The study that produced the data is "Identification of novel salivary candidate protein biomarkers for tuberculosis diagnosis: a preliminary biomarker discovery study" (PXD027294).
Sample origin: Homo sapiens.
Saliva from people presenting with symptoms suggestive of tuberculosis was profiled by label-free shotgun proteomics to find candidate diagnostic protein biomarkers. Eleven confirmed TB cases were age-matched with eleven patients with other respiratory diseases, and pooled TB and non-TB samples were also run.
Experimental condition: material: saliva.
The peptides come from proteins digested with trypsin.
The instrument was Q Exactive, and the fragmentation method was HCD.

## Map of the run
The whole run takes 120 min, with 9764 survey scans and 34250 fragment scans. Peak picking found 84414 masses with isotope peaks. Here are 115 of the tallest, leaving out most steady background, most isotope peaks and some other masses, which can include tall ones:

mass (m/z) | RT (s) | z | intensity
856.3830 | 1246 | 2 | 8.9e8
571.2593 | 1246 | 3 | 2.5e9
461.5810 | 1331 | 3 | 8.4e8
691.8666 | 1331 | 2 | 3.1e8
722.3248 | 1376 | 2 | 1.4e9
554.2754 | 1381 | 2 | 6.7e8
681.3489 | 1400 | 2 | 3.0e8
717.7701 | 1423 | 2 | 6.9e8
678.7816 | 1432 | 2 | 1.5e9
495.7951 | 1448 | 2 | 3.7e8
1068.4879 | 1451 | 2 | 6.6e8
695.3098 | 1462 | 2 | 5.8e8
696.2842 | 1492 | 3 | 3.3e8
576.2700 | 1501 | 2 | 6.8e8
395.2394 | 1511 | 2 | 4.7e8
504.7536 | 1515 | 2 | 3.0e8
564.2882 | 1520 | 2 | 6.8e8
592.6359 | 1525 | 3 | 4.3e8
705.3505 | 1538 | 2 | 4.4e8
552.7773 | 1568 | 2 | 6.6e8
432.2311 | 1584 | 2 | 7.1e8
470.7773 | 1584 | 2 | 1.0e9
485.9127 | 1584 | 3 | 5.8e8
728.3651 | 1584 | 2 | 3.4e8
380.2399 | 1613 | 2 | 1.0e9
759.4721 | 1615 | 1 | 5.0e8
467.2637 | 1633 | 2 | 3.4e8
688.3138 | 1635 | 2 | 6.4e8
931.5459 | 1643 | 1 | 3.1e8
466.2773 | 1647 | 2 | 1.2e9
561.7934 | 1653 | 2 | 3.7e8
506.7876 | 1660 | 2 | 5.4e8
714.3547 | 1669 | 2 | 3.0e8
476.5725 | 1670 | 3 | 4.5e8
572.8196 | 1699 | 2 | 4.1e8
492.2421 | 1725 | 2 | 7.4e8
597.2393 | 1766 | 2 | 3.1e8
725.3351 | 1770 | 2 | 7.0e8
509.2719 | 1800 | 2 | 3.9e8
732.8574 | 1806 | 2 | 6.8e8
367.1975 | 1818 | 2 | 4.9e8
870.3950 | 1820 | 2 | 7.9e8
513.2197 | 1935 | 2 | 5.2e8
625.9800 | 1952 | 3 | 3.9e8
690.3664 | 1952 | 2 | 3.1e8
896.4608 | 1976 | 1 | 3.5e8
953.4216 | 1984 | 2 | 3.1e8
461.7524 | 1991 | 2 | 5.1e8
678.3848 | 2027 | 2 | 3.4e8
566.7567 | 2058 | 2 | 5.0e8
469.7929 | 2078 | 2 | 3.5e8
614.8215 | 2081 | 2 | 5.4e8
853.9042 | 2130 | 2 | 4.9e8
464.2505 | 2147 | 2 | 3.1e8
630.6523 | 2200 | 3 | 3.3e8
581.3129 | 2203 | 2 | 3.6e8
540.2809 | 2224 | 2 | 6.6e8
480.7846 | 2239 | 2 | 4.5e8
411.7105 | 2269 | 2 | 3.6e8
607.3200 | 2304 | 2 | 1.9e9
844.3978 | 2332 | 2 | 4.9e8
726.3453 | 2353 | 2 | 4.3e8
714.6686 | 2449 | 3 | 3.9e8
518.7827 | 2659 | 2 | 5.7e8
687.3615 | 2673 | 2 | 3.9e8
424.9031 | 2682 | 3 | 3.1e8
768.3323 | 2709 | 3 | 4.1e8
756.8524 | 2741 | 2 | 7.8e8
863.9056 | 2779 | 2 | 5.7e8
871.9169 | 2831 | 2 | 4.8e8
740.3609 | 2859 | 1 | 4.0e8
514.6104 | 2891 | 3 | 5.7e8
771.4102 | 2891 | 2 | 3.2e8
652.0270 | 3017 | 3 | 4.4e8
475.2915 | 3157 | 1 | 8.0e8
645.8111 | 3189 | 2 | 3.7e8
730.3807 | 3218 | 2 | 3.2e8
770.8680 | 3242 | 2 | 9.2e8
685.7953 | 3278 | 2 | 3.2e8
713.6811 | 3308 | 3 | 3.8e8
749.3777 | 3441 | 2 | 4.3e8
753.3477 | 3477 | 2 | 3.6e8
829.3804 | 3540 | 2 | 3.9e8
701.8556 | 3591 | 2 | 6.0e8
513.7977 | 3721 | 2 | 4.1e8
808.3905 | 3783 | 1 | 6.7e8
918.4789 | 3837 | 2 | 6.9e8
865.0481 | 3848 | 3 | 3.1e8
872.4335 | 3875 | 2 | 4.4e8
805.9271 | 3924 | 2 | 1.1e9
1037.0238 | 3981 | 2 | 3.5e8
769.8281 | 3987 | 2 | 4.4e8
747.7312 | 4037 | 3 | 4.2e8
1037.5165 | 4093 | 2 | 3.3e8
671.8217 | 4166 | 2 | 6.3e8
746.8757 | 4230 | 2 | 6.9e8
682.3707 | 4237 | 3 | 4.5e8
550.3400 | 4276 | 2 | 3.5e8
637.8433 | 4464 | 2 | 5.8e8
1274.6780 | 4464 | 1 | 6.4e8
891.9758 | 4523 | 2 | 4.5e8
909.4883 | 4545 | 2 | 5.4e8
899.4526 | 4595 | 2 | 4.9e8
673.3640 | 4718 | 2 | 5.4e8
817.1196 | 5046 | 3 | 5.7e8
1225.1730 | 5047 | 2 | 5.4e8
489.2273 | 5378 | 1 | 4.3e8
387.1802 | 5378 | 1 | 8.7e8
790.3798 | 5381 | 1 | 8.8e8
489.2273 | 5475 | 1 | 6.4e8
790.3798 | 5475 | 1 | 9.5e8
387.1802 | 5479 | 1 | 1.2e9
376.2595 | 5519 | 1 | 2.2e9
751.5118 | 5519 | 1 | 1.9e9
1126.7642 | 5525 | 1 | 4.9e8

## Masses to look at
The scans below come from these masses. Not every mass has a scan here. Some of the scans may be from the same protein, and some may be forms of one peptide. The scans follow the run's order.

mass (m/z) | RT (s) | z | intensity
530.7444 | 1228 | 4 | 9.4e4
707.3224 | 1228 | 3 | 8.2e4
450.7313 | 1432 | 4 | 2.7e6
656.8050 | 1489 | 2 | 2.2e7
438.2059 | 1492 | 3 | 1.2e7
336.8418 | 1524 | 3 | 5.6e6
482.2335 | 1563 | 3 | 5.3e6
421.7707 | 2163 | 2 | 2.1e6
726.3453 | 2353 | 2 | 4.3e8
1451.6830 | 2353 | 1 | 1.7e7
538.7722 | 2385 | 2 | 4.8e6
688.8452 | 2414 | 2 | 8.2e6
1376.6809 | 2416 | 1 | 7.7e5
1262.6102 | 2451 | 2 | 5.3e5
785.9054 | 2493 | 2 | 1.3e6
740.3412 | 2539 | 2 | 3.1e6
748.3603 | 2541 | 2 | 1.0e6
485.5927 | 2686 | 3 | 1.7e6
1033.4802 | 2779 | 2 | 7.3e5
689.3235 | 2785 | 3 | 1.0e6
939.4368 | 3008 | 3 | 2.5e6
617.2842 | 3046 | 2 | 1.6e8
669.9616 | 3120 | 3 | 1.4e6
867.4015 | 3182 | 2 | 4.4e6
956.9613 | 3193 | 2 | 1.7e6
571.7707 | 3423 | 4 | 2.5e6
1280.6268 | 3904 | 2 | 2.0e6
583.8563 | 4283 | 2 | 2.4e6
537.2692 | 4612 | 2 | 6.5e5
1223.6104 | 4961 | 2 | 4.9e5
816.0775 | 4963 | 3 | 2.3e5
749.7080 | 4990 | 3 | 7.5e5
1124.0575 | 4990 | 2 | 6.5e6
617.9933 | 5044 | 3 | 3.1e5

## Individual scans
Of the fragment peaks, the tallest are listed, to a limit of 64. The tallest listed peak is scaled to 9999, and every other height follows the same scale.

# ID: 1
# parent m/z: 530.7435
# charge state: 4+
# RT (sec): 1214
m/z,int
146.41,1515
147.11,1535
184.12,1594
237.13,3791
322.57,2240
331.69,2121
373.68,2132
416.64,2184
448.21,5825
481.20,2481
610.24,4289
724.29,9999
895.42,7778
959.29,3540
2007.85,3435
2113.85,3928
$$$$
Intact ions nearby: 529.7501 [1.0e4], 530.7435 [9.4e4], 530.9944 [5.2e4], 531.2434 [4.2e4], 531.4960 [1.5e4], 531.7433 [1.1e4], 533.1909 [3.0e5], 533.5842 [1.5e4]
Labelled peaks: [(147.11, "y1"), (237.13, "b2"), (448.21, "y8²⁺"), (481.20, "b4"), (610.24, "b5"), (724.29, "b6"), (895.42, "y8")]
Top hit: VHEN[Deamidated]ENIGTTEPGEHQEAK 85%

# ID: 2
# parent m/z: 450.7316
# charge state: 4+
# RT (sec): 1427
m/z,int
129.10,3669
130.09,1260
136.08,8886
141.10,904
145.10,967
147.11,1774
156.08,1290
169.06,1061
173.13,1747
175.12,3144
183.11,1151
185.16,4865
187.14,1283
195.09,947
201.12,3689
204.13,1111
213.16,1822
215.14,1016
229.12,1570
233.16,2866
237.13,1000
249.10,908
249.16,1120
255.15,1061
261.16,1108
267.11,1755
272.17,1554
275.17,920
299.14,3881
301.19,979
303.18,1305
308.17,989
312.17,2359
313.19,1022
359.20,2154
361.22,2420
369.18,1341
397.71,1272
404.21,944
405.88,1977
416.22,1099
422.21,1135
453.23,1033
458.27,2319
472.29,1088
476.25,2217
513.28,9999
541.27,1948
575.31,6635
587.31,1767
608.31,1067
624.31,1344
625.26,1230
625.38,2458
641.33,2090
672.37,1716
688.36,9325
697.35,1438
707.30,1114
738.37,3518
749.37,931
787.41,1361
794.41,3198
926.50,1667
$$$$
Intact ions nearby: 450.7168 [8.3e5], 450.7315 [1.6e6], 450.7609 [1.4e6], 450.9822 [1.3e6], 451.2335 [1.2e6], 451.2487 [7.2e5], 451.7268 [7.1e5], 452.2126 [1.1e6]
Labelled peaks: [(129.10, "y1-H2O"), (130.09, "y1-NH3"), (147.11, "y1"), (169.06, "b2-H2O"), (204.13, "y2"), (275.17, "y3"), (397.71, "y8²⁺"), (404.21, "y4"), (405.88, "y12³⁺"), (453.23, "y9-NH3²⁺"), (541.27, "y5"), (608.31, "y12²⁺"), (794.41, "y8")]
Top hit: EGDIAVHGVQPGVHEAGK 90%

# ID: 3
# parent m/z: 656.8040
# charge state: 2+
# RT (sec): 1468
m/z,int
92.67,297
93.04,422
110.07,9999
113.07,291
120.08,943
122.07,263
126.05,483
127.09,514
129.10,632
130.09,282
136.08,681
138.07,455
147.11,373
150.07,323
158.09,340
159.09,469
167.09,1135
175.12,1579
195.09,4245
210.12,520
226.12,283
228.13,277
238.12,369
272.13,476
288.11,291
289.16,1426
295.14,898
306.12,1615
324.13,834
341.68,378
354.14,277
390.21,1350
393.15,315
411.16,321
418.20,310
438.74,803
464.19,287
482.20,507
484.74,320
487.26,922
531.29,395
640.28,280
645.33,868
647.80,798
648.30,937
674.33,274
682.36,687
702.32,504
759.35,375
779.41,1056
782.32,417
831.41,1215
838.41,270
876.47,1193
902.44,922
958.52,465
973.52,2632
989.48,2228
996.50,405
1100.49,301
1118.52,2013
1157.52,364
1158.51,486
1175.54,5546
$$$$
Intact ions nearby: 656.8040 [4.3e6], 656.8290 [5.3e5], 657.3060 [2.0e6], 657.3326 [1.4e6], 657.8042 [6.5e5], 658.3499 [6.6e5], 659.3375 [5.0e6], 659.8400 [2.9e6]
Labelled peaks: [(110.07, "immonium H"), (158.09, "y1-NH3"), (159.09, "immonium W"), (167.09, "a2"), (175.12, "y1"), (195.09, "b2"), (228.13, "int. NL"), (272.13, "y2-NH3"), (289.16, "y2"), (306.12, "b3-H2O"), (324.13, "b3"), (393.15, "b4-H2O"), (411.16, "b4"), (418.20, "y3"), (464.19, "b5-H2O"), (482.20, "b5"), (531.29, "y4"), (645.33, "y5"), (647.80, "precursor-H2O²⁺"), (648.30, "precursor-H2O²⁺ iso1"), (782.32, "b7"), (831.41, "y6"), (902.44, "y7"), (989.48, "y8"), (1118.52, "y9"), (1157.52, "y10-H2O"), (1158.51, "y10-NH3"), (1175.54, "y10")]
Top hit: HGESAWNLENR 99%

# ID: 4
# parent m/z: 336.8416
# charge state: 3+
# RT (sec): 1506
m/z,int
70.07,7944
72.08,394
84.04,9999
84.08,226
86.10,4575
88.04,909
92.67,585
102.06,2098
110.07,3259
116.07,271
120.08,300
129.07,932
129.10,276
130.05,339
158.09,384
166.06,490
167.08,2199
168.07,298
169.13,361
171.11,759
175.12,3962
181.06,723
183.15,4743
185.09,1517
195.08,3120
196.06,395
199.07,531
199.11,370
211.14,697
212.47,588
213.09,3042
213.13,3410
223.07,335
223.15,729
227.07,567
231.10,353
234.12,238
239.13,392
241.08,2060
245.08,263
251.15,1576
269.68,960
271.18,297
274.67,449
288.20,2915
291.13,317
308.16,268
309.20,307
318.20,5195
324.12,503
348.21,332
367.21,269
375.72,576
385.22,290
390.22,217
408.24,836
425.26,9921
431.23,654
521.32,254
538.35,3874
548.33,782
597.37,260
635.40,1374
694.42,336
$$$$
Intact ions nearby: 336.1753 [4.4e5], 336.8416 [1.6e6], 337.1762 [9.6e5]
Labelled peaks: [(70.07, "immonium P"), (84.04, "immonium E-H2O"), (86.10, "immonium L/I"), (88.04, "immonium D"), (102.06, "a1"), (110.07, "immonium H"), (158.09, "y1-NH3"), (175.12, "y1"), (183.15, "int. PI-CO"), (185.09, "int. DP-CO"), (211.14, "int. PI"), (212.47, "y5³⁺"), (213.09, "int. DP"), (213.13, "y3²⁺"), (223.15, "int. IH-CO"), (227.07, "int. ED-H2O"), (231.10, "a2"), (241.08, "b2-H2O"), (245.08, "int. ED"), (251.15, "int. IH"), (269.68, "y4²⁺"), (271.18, "y2-NH3"), (288.20, "y2"), (318.20, "y5²⁺"), (375.72, "y6²⁺"), (408.24, "y3-NH3"), (425.26, "y3"), (431.23, "y7-H2O²⁺"), (521.32, "y4-NH3"), (538.35, "y4"), (635.40, "y5")]
Top hit: EEDPIHLR 99%

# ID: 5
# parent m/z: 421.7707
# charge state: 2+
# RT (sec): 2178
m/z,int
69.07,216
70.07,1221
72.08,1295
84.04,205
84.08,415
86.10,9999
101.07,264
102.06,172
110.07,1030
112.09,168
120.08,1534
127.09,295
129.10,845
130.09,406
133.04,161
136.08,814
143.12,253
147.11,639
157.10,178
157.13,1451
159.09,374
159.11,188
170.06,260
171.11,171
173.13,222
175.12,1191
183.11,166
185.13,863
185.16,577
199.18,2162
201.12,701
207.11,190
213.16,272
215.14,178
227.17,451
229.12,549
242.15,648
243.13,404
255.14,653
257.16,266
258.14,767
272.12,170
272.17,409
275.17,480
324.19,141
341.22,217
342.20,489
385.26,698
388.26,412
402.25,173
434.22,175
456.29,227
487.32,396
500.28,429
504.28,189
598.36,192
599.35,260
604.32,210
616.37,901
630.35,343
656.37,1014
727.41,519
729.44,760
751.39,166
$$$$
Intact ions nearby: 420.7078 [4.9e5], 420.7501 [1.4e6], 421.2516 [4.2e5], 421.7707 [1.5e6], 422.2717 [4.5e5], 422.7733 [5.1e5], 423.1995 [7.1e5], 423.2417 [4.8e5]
Labelled peaks: [(72.08, "immonium V"), (84.04, "immonium E-H2O"), (84.08, "immonium K-NH3"), (86.10, "immonium L/I"), (101.07, "immonium Q"), (102.06, "immonium E"), (129.10, "y1-H2O"), (130.09, "y1-NH3"), (147.11, "y1"), (185.16, "int. VL-CO"), (199.18, "a2"), (201.12, "int. EV-CO"), (213.16, "int. VL"), (215.14, "int. LE-CO"), (227.17, "b2"), (229.12, "int. EV"), (242.15, "int. LQ"), (243.13, "int. LE"), (257.16, "y2-H2O"), (258.14, "y2-NH3"), (275.17, "y2"), (324.19, "int. LEV-H2O"), (341.22, "int. VLQ"), (342.20, "int. LEV"), (388.26, "y3"), (487.32, "y4"), (598.36, "y5-H2O"), (616.37, "y5"), (729.44, "y6")]
Top hit: ILEVLQK 35%; alternatively IIEVLQK 30%; alternatively ILEVIQK 30%

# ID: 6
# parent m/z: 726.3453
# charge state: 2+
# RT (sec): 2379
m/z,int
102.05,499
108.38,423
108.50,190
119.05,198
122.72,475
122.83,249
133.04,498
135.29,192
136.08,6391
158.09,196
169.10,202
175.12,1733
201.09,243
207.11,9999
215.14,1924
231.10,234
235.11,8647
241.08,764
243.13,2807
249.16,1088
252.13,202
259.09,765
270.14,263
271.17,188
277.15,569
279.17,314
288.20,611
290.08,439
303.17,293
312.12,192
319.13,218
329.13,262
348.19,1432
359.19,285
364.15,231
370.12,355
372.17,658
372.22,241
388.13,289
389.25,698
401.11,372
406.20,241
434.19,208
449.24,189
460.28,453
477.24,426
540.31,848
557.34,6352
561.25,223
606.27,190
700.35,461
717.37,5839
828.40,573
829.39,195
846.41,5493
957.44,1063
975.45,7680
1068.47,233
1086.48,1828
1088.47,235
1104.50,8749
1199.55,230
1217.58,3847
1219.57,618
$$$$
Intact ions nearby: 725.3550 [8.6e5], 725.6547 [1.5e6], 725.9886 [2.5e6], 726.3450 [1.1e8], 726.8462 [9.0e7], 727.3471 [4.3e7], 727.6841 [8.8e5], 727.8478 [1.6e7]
Labelled peaks: [(102.05, "immonium E"), (133.04, "immonium C(cam)"), (136.08, "immonium Y"), (158.09, "y1-NH3"), (169.10, "int. PA"), (175.12, "y1"), (207.11, "a2"), (215.14, "int. TL"), (231.10, "int. EE-CO"), (235.11, "b2"), (241.08, "int. EE-H2O"), (243.13, "int. LE"), (249.16, "int. YL-CO"), (252.13, "int. PAT-H2O"), (259.09, "int. EE"), (270.14, "int. PAT"), (271.17, "y2-NH3"), (277.15, "int. YL"), (288.20, "y2"), (290.08, "int. EC[Carbamidomethyl]"), (329.13, "int. C[Carbamidomethyl]PA"), (348.19, "b3"), (359.19, "y6²⁺"), (370.12, "int. EEE-H2O"), (372.17, "int. LEE"), (372.22, "y3-NH3"), (388.13, "int. EEE"), (389.25, "y3"), (406.20, "int. YLE"), (449.24, "a4"), (460.28, "y4"), (477.24, "b4"), (540.31, "y5-NH3"), (557.34, "y5"), (606.27, "b5"), (700.35, "y6-NH3"), (717.37, "y6"), (828.40, "y7-H2O"), (829.39, "y7-NH3"), (846.41, "y7"), (957.44, "y8-H2O"), (975.45, "y8"), (1086.48, "y9-H2O"), (1104.50, "y9"), (1217.58, "y10")]
Top hit: AYLEEEC[Carbamidomethyl]PATLR 99%

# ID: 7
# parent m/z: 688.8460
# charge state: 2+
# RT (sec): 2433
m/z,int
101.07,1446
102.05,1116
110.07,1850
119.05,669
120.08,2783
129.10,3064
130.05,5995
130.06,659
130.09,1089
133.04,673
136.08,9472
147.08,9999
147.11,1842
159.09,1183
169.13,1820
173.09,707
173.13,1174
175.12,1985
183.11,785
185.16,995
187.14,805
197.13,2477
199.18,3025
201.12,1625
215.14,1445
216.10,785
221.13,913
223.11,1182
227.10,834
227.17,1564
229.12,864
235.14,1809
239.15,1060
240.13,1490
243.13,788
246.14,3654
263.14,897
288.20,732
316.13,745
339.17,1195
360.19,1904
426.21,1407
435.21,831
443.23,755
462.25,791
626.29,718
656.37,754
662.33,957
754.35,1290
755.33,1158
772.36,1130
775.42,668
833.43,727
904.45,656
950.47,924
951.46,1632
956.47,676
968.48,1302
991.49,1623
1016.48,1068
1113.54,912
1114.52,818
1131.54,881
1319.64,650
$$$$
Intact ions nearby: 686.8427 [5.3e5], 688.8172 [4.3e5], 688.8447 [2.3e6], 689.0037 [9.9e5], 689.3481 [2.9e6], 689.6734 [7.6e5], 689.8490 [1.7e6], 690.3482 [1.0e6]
Labelled peaks: [(101.07, "a1"), (102.05, "immonium E"), (130.05, "y1-NH3"), (136.08, "immonium Y"), (147.08, "y1"), (159.09, "immonium W"), (169.13, "int. PV-CO"), (197.13, "int. PV"), (227.10, "int. EP"), (229.12, "y2-NH3"), (235.14, "int. VY-CO"), (239.15, "b2-H2O"), (240.13, "b2-NH3"), (246.14, "y2"), (263.14, "int. VY"), (316.13, "int. WE"), (360.19, "int. PVY"), (435.21, "b7²⁺"), (626.29, "b5-NH3"), (754.35, "b6-H2O"), (755.33, "b6-NH3"), (772.36, "b6"), (950.47, "b8-H2O"), (951.46, "b8-NH3"), (968.48, "b8"), (1113.54, "b9-H2O"), (1114.52, "b9-NH3"), (1131.54, "b9")]
Top hit: QKWEAEPVYVQ 99%

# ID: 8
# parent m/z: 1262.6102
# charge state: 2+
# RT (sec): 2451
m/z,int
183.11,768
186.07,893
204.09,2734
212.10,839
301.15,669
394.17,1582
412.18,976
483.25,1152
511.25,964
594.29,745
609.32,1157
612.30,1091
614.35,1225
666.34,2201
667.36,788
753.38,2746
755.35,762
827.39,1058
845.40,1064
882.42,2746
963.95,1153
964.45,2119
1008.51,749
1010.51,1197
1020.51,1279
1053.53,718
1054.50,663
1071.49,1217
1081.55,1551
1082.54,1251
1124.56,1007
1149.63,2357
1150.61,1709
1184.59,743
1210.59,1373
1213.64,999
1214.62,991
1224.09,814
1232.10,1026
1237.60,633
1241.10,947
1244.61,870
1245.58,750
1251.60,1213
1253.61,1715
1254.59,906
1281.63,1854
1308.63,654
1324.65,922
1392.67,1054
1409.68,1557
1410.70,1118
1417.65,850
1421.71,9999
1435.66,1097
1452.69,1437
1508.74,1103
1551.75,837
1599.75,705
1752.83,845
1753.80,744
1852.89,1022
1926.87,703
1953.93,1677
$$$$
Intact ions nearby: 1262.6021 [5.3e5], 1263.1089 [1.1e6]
Labelled peaks: no ion series assigned
Top hit: no peptide assigned

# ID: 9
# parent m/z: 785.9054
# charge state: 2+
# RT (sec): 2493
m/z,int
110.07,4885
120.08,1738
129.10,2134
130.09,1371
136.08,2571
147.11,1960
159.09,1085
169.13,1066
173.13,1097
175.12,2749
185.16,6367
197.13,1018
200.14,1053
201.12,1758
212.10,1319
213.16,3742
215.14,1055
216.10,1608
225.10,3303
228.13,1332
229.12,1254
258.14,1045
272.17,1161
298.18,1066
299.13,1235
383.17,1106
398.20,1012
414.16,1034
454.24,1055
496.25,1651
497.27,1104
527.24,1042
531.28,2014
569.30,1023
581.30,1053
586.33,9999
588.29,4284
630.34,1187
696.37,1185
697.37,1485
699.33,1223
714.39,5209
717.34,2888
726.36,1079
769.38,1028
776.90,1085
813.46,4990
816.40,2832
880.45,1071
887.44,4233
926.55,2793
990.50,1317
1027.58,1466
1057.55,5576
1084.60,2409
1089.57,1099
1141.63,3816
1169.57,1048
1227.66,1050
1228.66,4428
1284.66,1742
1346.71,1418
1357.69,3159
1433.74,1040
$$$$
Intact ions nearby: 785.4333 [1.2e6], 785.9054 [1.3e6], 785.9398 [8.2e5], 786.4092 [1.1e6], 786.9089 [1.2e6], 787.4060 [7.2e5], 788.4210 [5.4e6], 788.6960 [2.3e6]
Labelled peaks: [(110.07, "immonium H"), (129.10, "y1-H2O"), (130.09, "y1-NH3"), (147.11, "y1"), (225.10, "b2"), (258.14, "int. SGI"), (581.30, "b6"), (630.34, "y12²⁺"), (776.90, "precursor-H2O²⁺"), (880.45, "b9"), (990.50, "y9"), (1089.57, "y10"), (1346.71, "y13"), (1433.74, "y14")]
Top hit: HSSGIVADLSEQSLK 90%
Likely interfering peptide: GAGTGGLGLAVEGPSEAK (2+), giving y6 588.29, y7 717.34, y8 816.40, y9 887.44, y11 1057.55, y13 1227.66

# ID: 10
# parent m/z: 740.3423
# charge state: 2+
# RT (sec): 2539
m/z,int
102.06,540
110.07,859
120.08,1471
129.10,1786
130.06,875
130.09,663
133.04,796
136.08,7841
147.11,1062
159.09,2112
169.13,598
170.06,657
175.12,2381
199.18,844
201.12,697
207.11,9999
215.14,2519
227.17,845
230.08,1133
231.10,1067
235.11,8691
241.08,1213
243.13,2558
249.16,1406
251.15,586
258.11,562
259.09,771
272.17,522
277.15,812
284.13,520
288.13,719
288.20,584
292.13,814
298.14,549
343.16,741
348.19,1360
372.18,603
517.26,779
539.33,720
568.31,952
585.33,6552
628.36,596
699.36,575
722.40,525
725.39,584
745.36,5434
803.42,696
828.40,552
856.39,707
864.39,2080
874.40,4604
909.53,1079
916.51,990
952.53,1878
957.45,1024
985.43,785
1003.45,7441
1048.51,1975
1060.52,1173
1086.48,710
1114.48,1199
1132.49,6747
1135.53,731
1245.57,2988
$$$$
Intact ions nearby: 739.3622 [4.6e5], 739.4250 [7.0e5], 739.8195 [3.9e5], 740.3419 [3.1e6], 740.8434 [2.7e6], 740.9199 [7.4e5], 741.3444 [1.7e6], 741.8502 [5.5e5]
Relative to scan 6, this peptide measures about 27.99 Da heavier. Shared peaks include that scan's b2, b3, y1 and y2. Shifted by that mass: scan 6's y5 to 585.33, y6 to 745.36, y7 to 874.40, y8 to 1003.45, y9 to 1132.49.
Labelled peaks: [(102.06, "immonium E"), (133.04, "immonium C(cam)"), (136.08, "immonium Y"), (175.12, "y1"), (207.11, "a2"), (215.14, "int. LE-CO"), (231.10, "int. EE-CO"), (235.11, "b2"), (241.08, "int. EE-H2O"), (243.13, "int. LE"), (249.16, "int. YL-CO"), (259.09, "int. EE"), (277.15, "int. YL"), (288.20, "y2"), (298.14, "int. PAT[Formyl]"), (348.19, "b3"), (372.18, "int. LEE"), (568.31, "y5-NH3"), (585.33, "y5"), (745.36, "y6"), (856.39, "y7-H2O"), (874.40, "y7"), (985.43, "y8-H2O"), (1003.45, "y8"), (1114.48, "y9-H2O"), (1132.49, "y9"), (1245.57, "y10")]
Top hit: AYLEEEC[Carbamidomethyl]PAT[Formyl]LR 85%

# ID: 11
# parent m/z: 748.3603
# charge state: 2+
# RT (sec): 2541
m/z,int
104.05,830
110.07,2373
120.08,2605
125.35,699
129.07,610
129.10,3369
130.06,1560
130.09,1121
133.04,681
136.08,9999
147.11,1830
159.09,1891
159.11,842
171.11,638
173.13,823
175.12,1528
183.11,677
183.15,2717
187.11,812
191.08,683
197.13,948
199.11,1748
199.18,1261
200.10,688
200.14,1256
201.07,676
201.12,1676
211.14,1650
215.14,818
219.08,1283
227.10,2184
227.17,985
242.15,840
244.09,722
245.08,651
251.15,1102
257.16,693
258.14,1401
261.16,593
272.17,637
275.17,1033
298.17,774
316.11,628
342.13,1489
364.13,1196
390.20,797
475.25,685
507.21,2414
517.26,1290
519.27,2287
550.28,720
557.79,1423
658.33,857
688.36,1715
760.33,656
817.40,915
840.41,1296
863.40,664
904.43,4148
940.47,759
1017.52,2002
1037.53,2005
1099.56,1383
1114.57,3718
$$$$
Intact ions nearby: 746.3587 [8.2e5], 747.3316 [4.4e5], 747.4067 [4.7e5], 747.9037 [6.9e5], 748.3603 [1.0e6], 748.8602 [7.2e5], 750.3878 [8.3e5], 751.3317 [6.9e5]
Labelled peaks: [(104.05, "immonium M"), (129.10, "y1-H2O"), (130.09, "y1-NH3"), (136.08, "immonium Y"), (147.11, "y1"), (191.08, "a2"), (201.07, "b2-H2O"), (219.08, "b2"), (257.16, "y2-H2O"), (258.14, "y2-NH3"), (275.17, "y2"), (298.17, "int. PLS"), (364.13, "b3-H2O"), (390.20, "y3"), (557.79, "y10²⁺"), (688.36, "y6"), (817.40, "y7"), (904.43, "y8"), (1017.52, "y9"), (1114.57, "y10")]
Top hit: MSYPLSEGQLDQK 99%

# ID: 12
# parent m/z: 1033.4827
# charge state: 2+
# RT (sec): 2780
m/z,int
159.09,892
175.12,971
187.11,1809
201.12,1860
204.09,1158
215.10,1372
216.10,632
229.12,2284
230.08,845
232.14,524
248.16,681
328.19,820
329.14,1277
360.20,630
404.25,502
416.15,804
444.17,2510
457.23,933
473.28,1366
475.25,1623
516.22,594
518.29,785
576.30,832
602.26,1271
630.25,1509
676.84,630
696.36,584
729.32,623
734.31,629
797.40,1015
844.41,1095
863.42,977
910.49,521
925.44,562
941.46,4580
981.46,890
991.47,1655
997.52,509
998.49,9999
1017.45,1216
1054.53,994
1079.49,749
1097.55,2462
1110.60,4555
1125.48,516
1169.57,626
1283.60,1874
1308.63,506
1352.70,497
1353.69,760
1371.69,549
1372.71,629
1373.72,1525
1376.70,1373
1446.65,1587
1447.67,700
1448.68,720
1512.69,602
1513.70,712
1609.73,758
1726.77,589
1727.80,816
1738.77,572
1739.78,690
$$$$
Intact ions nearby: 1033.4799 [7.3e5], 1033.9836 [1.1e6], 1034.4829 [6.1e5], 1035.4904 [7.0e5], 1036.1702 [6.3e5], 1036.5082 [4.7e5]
Labelled peaks: [(175.12, "y1"), (201.12, "a2"), (229.12, "b2"), (232.14, "y2"), (328.19, "b3"), (360.20, "y3"), (457.23, "b4"), (473.28, "y4"), (475.25, "y9-H2O²⁺"), (1054.53, "y10"), (1169.57, "y11"), (1283.60, "y12"), (1446.65, "y13"), (1609.73, "y14"), (1738.77, "y15"), (1739.78, "y15 iso1")]
Top hit: DIVEYYNDSNGSHVLQGR 99%

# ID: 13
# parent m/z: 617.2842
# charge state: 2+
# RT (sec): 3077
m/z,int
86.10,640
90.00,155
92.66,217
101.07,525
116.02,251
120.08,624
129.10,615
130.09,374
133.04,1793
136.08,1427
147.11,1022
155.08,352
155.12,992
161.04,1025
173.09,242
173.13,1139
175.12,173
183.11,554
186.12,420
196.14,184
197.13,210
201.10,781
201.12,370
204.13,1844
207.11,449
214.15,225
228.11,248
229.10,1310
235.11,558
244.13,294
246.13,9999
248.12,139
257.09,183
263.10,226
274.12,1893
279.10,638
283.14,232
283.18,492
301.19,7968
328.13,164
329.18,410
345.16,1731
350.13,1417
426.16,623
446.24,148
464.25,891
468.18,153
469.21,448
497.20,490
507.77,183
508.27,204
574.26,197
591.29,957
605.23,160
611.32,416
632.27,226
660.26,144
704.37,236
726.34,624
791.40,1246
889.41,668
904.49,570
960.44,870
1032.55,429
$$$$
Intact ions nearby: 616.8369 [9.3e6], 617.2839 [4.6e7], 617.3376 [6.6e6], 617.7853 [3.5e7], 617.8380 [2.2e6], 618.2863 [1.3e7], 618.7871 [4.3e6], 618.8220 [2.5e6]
Labelled peaks: [(86.10, "immonium L/I"), (120.08, "immonium F"), (129.10, "y1-H2O"), (130.09, "y1-NH3"), (133.04, "a1"), (136.08, "immonium Y"), (147.11, "y1"), (155.08, "int. PG"), (186.12, "y2-H2O"), (204.13, "y2"), (207.11, "int. AY-CO"), (235.11, "int. AY"), (246.13, "a2"), (263.10, "int. DF"), (274.12, "b2"), (279.10, "int. YD"), (283.18, "y3-H2O"), (301.19, "y3"), (345.16, "b3"), (350.13, "int. AYD"), (426.16, "int. YDF"), (446.24, "y4-H2O"), (464.25, "y4"), (497.20, "int. AYDF"), (605.23, "b5-H2O"), (611.32, "y5"), (726.34, "y6"), (889.41, "y7"), (960.44, "y8")]
Top hit: C[Carbamidomethyl]LAYDFYPGK 99%

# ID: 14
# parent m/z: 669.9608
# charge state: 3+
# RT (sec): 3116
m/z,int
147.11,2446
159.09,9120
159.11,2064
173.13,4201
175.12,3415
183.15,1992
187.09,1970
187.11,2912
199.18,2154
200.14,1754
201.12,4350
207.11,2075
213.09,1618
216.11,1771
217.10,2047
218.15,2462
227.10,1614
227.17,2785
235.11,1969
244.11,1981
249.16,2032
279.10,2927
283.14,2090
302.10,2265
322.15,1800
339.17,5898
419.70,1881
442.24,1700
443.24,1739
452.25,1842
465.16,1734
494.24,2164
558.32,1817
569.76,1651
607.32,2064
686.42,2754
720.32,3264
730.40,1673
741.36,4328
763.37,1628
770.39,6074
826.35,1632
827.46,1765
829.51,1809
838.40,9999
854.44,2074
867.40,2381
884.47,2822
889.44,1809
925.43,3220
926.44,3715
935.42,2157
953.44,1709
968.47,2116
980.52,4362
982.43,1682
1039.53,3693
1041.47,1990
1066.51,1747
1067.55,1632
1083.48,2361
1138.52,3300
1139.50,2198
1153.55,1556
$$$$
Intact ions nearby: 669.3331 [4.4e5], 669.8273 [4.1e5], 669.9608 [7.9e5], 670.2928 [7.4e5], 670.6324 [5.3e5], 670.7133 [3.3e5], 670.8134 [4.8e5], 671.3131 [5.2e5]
Labelled peaks: [(147.11, "y1"), (159.09, "immonium W"), (200.14, "y2-H2O"), (201.12, "y2-NH3"), (207.11, "a2"), (217.10, "b2-H2O"), (218.15, "y2"), (235.11, "b2"), (302.10, "int. DAD"), (419.70, "y8²⁺"), (465.16, "int. YDAD"), (741.36, "y7"), (838.40, "y8"), (935.42, "y9-H2O"), (953.44, "y9"), (1066.51, "y10")]
Top hit: FSGWYDADLS[Formyl]PAGHEEAK 35%

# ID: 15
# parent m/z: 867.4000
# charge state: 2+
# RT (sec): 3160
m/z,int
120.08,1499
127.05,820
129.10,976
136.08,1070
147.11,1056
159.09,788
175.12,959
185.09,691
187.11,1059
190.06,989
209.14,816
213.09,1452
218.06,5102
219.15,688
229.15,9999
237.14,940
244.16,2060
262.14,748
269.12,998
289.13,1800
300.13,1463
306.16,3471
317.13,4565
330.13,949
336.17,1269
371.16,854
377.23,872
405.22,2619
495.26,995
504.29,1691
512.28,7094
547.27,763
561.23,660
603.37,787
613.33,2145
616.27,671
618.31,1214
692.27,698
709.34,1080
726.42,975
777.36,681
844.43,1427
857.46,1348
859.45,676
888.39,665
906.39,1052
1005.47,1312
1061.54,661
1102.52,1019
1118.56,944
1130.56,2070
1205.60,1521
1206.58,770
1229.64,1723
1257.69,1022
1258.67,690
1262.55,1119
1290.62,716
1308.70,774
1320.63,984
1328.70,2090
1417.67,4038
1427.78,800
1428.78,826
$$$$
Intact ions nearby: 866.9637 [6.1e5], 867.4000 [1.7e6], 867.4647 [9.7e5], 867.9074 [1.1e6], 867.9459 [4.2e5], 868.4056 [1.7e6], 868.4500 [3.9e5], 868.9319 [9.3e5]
Labelled peaks: [(120.08, "immonium F"), (129.10, "y1-H2O"), (147.11, "y1"), (190.06, "a2"), (218.06, "b2"), (244.16, "y2"), (269.12, "int. PGN"), (289.13, "a3"), (317.13, "b3"), (495.26, "y5-NH3"), (512.28, "y5"), (561.23, "int. PDSGGF"), (613.33, "y6"), (709.34, "y14²⁺"), (726.42, "y7"), (857.46, "y8"), (1061.54, "y10"), (1118.56, "y11"), (1205.60, "y12"), (1320.63, "y13"), (1417.67, "y14")]
Top hit: C[Carbamidomethyl]GVPDSGGFMLTPGNPK 99%

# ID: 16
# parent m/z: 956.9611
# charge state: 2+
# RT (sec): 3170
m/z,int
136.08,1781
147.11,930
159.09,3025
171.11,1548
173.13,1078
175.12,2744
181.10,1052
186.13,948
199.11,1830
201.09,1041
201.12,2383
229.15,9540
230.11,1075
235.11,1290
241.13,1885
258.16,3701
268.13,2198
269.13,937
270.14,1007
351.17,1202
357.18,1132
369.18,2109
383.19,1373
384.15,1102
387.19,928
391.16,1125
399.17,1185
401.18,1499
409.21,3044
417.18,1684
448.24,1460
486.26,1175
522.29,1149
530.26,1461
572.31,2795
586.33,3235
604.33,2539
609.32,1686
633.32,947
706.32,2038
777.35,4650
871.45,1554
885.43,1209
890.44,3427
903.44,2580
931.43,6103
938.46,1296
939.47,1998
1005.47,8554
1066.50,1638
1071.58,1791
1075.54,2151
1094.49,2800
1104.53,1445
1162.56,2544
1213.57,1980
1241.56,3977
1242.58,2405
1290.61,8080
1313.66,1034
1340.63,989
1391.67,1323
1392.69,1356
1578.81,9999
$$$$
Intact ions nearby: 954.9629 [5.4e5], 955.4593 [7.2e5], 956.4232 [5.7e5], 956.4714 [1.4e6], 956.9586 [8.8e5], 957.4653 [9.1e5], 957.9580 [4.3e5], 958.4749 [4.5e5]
Labelled peaks: [(136.08, "immonium Y"), (147.11, "y1"), (448.24, "y4"), (604.33, "y6"), (931.43, "y9"), (1094.49, "y10"), (1241.56, "y11"), (1340.63, "y12")]
Top hit: SVPTSTVFYPS[Formyl]DGVATEK 35%

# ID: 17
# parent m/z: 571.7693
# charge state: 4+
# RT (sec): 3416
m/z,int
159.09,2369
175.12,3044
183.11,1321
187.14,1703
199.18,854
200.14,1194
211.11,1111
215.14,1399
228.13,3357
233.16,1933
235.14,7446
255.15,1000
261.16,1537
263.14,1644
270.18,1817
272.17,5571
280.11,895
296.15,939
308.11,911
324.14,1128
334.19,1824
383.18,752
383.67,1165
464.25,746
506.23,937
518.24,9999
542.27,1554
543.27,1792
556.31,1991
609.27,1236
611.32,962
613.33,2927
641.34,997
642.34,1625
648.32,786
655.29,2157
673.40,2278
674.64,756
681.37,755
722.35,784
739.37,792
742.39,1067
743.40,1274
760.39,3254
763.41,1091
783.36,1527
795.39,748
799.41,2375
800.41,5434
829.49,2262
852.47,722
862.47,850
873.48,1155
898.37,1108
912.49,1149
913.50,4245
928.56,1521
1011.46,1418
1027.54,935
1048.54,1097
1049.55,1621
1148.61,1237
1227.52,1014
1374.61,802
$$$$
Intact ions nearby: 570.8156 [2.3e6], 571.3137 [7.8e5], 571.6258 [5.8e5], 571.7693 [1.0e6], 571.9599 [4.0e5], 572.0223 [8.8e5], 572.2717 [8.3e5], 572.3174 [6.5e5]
Labelled peaks: [(159.09, "immonium W"), (175.12, "y1"), (235.14, "a2"), (263.14, "b2"), (334.19, "int. PVH"), (383.18, "y6-H2O²⁺"), (383.67, "y6-NH3²⁺"), (506.23, "y8²⁺"), (518.24, "y4"), (609.27, "y14³⁺"), (648.32, "int. PVHWQ"), (655.29, "y5"), (674.64, "y16³⁺"), (783.36, "y6"), (795.39, "int. PVHWQF"), (898.37, "y7"), (1011.46, "y8"), (1227.52, "y10"), (1374.61, "y11")]
Top hit: VYPVHWQFSELDQHPMDR 99%

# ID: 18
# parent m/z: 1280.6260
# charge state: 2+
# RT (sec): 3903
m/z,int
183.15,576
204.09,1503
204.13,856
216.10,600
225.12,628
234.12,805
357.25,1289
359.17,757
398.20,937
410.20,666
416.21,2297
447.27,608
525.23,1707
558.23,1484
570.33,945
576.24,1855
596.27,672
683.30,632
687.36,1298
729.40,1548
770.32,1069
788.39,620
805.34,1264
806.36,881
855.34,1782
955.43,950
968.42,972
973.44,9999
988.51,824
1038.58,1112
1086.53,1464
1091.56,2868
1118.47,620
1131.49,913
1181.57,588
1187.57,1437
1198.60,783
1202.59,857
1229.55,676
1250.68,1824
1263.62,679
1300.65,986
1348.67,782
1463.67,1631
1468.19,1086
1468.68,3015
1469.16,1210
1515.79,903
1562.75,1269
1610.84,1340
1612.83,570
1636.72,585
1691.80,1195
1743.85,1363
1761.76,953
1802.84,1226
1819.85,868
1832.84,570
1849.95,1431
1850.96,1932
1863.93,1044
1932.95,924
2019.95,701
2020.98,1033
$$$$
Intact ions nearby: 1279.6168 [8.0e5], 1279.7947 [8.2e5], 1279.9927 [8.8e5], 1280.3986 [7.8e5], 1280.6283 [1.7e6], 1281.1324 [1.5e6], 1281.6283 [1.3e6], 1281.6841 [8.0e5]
Labelled peaks: [(729.40, "y6"), (1091.56, "y9"), (1181.57, "b21-NH3²⁺"), (1187.57, "y21²⁺"), (1202.59, "y10-NH3"), (1348.67, "y11"), (1463.67, "y12"), (1562.75, "y13"), (1691.80, "y14"), (1802.84, "y15-NH3"), (1819.85, "y15"), (1932.95, "y16"), (2019.95, "y17")]
Top hit: WSGPLSLQEVDEQPQHPLHVTY 90%

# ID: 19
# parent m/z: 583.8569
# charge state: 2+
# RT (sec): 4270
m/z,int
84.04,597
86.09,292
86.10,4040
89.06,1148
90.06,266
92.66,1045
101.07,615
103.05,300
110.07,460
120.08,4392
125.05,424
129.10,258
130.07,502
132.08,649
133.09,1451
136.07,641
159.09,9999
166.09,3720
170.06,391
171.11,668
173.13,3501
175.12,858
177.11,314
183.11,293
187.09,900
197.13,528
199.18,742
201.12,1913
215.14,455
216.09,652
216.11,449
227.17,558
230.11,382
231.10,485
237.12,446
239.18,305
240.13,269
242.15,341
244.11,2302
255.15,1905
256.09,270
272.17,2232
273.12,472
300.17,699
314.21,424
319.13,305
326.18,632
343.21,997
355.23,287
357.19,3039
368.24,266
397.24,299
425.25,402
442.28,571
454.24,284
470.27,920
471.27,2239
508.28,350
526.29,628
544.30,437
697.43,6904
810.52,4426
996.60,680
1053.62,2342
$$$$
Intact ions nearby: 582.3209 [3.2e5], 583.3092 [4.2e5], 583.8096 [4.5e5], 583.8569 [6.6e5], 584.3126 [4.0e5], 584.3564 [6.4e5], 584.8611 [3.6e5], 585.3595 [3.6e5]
Labelled peaks: [(84.04, "immonium Q-NH3"), (86.10, "immonium L/I"), (101.07, "immonium Q"), (159.09, "immonium W"), (171.11, "b2"), (175.12, "y1"), (199.18, "int. LL-CO"), (216.11, "int. GW-CO"), (227.17, "int. LL"), (242.15, "int. LQ"), (244.11, "int. GW"), (255.15, "y2-NH3"), (272.17, "y2"), (300.17, "int. WL"), (343.21, "y3"), (355.23, "int. LLQ"), (357.19, "b3"), (397.24, "y7-NH3²⁺"), (442.28, "a4"), (454.24, "y4-NH3"), (470.27, "b4"), (471.27, "y4"), (697.43, "y6"), (810.52, "y7"), (996.60, "y8"), (1053.62, "y9")]
Top hit: IGWLLLQAPR 99%

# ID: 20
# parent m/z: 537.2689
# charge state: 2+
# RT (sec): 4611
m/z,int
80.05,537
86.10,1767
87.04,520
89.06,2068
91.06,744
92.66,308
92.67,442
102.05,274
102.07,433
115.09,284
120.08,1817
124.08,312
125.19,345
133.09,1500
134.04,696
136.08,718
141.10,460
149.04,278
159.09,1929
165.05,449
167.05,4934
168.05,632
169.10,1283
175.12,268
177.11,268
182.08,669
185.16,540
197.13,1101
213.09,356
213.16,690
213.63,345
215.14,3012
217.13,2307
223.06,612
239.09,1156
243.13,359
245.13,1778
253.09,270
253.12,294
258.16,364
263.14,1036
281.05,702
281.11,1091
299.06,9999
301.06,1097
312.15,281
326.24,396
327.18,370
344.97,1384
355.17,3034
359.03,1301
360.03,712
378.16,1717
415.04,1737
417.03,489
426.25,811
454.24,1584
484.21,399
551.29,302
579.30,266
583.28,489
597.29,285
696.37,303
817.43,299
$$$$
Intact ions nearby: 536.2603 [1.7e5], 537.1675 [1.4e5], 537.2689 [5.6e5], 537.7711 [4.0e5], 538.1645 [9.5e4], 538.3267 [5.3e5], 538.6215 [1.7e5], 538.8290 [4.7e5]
Labelled peaks: [(86.10, "immonium L/I"), (102.05, "a1"), (120.08, "immonium F"), (134.04, "y1"), (159.09, "immonium W"), (215.14, "a2"), (243.13, "b2"), (281.11, "y2"), (355.17, "int. PAW"), (378.16, "y3"), (454.24, "int. PAWV"), (551.29, "int. PAWVP"), (579.30, "b5-H2O"), (597.29, "b5"), (696.37, "b6")]
Top hit: EIPAWVPFD 55%

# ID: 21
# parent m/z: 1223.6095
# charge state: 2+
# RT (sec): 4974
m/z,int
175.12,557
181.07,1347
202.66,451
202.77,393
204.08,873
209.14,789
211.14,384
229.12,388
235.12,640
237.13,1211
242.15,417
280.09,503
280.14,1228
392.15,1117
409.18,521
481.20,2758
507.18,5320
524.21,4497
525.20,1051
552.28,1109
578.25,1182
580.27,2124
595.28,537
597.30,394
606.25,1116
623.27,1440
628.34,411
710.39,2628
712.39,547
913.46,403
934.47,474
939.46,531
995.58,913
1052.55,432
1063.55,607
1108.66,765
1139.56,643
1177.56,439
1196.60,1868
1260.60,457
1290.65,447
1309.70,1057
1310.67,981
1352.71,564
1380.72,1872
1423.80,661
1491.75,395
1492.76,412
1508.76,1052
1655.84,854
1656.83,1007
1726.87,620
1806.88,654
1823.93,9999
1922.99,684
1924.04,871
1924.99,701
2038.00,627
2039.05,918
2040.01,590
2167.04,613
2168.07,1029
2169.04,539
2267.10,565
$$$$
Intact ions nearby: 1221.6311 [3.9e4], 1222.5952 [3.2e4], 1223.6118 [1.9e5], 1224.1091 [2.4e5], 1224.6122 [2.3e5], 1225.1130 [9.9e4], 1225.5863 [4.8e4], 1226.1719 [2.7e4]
Labelled peaks: [(175.12, "y1"), (181.07, "b1"), (229.12, "int. VE"), (242.15, "int. LQ"), (280.14, "b2"), (409.18, "b3"), (524.21, "b4"), (595.28, "a5"), (597.30, "y4"), (623.27, "b5"), (628.34, "int. PAFQAL"), (710.39, "y5"), (939.46, "y7"), (1052.55, "y8"), (1139.56, "y9"), (1196.60, "y10"), (1309.70, "y11"), (1380.72, "y12"), (1491.75, "y13-NH3"), (1492.76, "y13-NH3 iso1"), (1508.76, "y13"), (1655.84, "y14"), (1656.83, "y14 iso1"), (1726.87, "y15"), (1806.88, "y16-NH3"), (1823.93, "y16"), (1922.99, "y17"), (2038.00, "y18"), (2167.04, "y19")]
Top hit: [Carbamyl]-HVEDVPAFQALGSLNDLQFFR 90%

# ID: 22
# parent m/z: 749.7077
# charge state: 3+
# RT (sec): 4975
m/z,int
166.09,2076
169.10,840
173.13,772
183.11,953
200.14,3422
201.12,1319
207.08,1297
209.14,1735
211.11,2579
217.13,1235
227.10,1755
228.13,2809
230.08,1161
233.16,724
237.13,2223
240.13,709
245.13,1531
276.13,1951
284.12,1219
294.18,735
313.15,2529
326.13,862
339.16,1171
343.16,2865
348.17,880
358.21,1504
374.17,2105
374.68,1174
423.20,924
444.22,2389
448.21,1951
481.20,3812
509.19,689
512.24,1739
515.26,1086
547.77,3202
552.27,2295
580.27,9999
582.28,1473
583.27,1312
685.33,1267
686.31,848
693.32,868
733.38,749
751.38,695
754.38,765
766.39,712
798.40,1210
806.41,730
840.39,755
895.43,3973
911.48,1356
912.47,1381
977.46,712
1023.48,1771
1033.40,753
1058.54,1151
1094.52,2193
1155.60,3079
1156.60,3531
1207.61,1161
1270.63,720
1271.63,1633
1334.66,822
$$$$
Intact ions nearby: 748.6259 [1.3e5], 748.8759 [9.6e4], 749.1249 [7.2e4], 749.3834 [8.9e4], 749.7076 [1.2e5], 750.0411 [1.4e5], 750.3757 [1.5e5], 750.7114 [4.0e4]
Labelled peaks: [(166.09, "y1"), (209.14, "a2"), (237.13, "b2"), (313.15, "y2"), (339.16, "b6²⁺"), (343.16, "int. LND"), (348.17, "b3-H2O"), (374.68, "b7²⁺"), (423.20, "y3-H2O"), (444.22, "int. PAFQ"), (448.21, "b8²⁺"), (481.20, "b4"), (512.24, "b9²⁺"), (515.26, "int. PAFQA"), (547.77, "b10²⁺"), (552.27, "a5"), (580.27, "b5"), (895.43, "b8"), (1023.48, "b9"), (1094.52, "b10"), (1207.61, "b11"), (1334.66, "y12-H2O")]
Top hit: HVEDVPAFQALGSLNDLQFF 99%

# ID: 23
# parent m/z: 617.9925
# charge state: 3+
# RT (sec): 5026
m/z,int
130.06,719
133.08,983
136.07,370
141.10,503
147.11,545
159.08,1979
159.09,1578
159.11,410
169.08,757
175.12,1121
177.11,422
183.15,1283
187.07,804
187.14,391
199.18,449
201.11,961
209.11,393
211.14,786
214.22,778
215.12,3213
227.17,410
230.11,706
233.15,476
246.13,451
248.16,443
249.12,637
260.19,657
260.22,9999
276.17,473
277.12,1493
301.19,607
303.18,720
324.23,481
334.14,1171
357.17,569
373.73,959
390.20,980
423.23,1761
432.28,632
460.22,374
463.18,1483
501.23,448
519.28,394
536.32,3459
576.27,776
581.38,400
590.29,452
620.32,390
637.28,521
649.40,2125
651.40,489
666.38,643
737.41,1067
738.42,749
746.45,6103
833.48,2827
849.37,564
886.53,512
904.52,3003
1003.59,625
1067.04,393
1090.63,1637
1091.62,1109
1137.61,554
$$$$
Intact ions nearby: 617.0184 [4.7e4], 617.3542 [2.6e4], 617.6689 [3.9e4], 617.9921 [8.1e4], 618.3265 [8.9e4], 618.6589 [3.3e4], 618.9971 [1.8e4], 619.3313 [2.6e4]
Labelled peaks: [(159.08, "a2"), (159.09, "immonium W"), (175.12, "y1"), (183.15, "int. PL-CO"), (187.07, "b2"), (199.18, "int. LI-CO"), (211.14, "int. PL"), (227.17, "int. LI"), (249.12, "int. FT"), (276.17, "y2"), (277.12, "int. FE"), (324.23, "int. PLI"), (334.14, "b3"), (373.73, "y6²⁺"), (390.20, "int. FEL"), (423.23, "y3"), (463.18, "b4"), (536.32, "y4"), (576.27, "b5"), (649.40, "y5"), (746.45, "y6"), (833.48, "y7"), (849.37, "b7"), (904.52, "y8"), (1003.59, "y9"), (1090.63, "y10")]
Top hit: DAFELWSVASPLIFTR 99%

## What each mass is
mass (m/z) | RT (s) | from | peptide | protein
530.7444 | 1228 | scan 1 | VHEN[Deamidated]ENIGTTEPGEHQEAK | SPARCL1
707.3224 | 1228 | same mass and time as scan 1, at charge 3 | VHEN[Deamidated]ENIGTTEPGEHQEAK | SPARCL1
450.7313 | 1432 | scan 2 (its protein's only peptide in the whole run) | EGDIAVHGVQPGVHEAGK | SBSN (rests on one peptide)
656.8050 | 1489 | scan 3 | HGESAWNLENR | PGAM1
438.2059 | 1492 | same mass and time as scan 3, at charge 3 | HGESAWNLENR | PGAM1
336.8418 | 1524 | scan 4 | EEDPIHLR | FCGR3B (or a close relative)
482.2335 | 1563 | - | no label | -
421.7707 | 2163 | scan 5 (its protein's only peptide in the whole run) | ILEVLQK (I or L uncertain) | MCEMP1 (or a close relative) (rests on one peptide)
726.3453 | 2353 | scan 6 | AYLEEEC[Carbamidomethyl]PATLR | AZGP1
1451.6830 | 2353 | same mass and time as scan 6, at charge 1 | AYLEEEC[Carbamidomethyl]PATLR | AZGP1
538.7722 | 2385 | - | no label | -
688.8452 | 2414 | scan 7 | QKWEAEPVYVQ | AZGP1
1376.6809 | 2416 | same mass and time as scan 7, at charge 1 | QKWEAEPVYVQ | AZGP1
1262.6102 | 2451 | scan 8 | no label | -
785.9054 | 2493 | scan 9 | HSSGIVADLSEQSLK | PPP1R7
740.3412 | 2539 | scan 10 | AYLEEEC[Carbamidomethyl]PAT[Formyl]LR | AZGP1
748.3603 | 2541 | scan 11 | MSYPLSEGQLDQK | CES1
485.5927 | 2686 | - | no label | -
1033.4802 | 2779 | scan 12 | DIVEYYNDSNGSHVLQGR | AZGP1
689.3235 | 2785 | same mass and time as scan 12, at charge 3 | DIVEYYNDSNGSHVLQGR | AZGP1
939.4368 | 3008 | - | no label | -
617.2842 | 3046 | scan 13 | C[Carbamidomethyl]LAYDFYPGK | AZGP1
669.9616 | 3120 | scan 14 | FSGWYDADLS[Formyl]PAGHEEAK (only a guess) | PGAM1, if the peptide is right
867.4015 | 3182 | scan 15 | C[Carbamidomethyl]GVPDSGGFMLTPGNPK | MMP8
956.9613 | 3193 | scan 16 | SVPTSTVFYPS[Formyl]DGVATEK (only a guess) | TKT, if the peptide is right
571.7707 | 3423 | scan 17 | VYPVHWQFSELDQHPMDR | SPARCL1
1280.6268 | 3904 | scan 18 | WSGPLSLQEVDEQPQHPLHVTY | PEBP1
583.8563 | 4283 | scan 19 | IGWLLLQAPR | FCGR3B (or a close relative)
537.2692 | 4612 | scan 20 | EIPAWVPFD (uncertain) | AZGP1, if the peptide is right
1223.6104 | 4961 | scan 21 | [Carbamyl]-HVEDVPAFQALGSLNDLQFFR | AZGP1
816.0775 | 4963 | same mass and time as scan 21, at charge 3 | [Carbamyl]-HVEDVPAFQALGSLNDLQFFR | AZGP1
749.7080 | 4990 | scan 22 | HVEDVPAFQALGSLNDLQFF | AZGP1
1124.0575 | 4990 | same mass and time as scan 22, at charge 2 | HVEDVPAFQALGSLNDLQFF | AZGP1
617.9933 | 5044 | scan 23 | DAFELWSVASPLIFTR | MMP8

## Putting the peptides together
- Scans 1 and 17: 2 peptides of SPARC-like protein 1 (SPARCL1, Q14515). These scans cover residues 390-408 and 589-606 of its 664 residues.
- Scans 4 and 19: 2 peptides of Low affinity immunoglobulin gamma Fc region receptor III-B (FCGR3B, O75015). These scans cover residues 106-115 and 120-127 of its 233 residues. Each could also come from a close relative.
- Scans 6, 7, 10, 12, 13, 21 and 22: 6 peptides of Zinc-alpha-2-glycoprotein (AZGP1, P25311). These scans cover residues 40-60, 103-120, 166-176, 180-191 and 225-234 of its 298 residues. Scan 20 may belong here too.
- Scans 15 and 23: 2 peptides of Neutrophil collagenase (MMP8, P22894). These scans cover residues 91-107 and 135-150 of its 467 residues.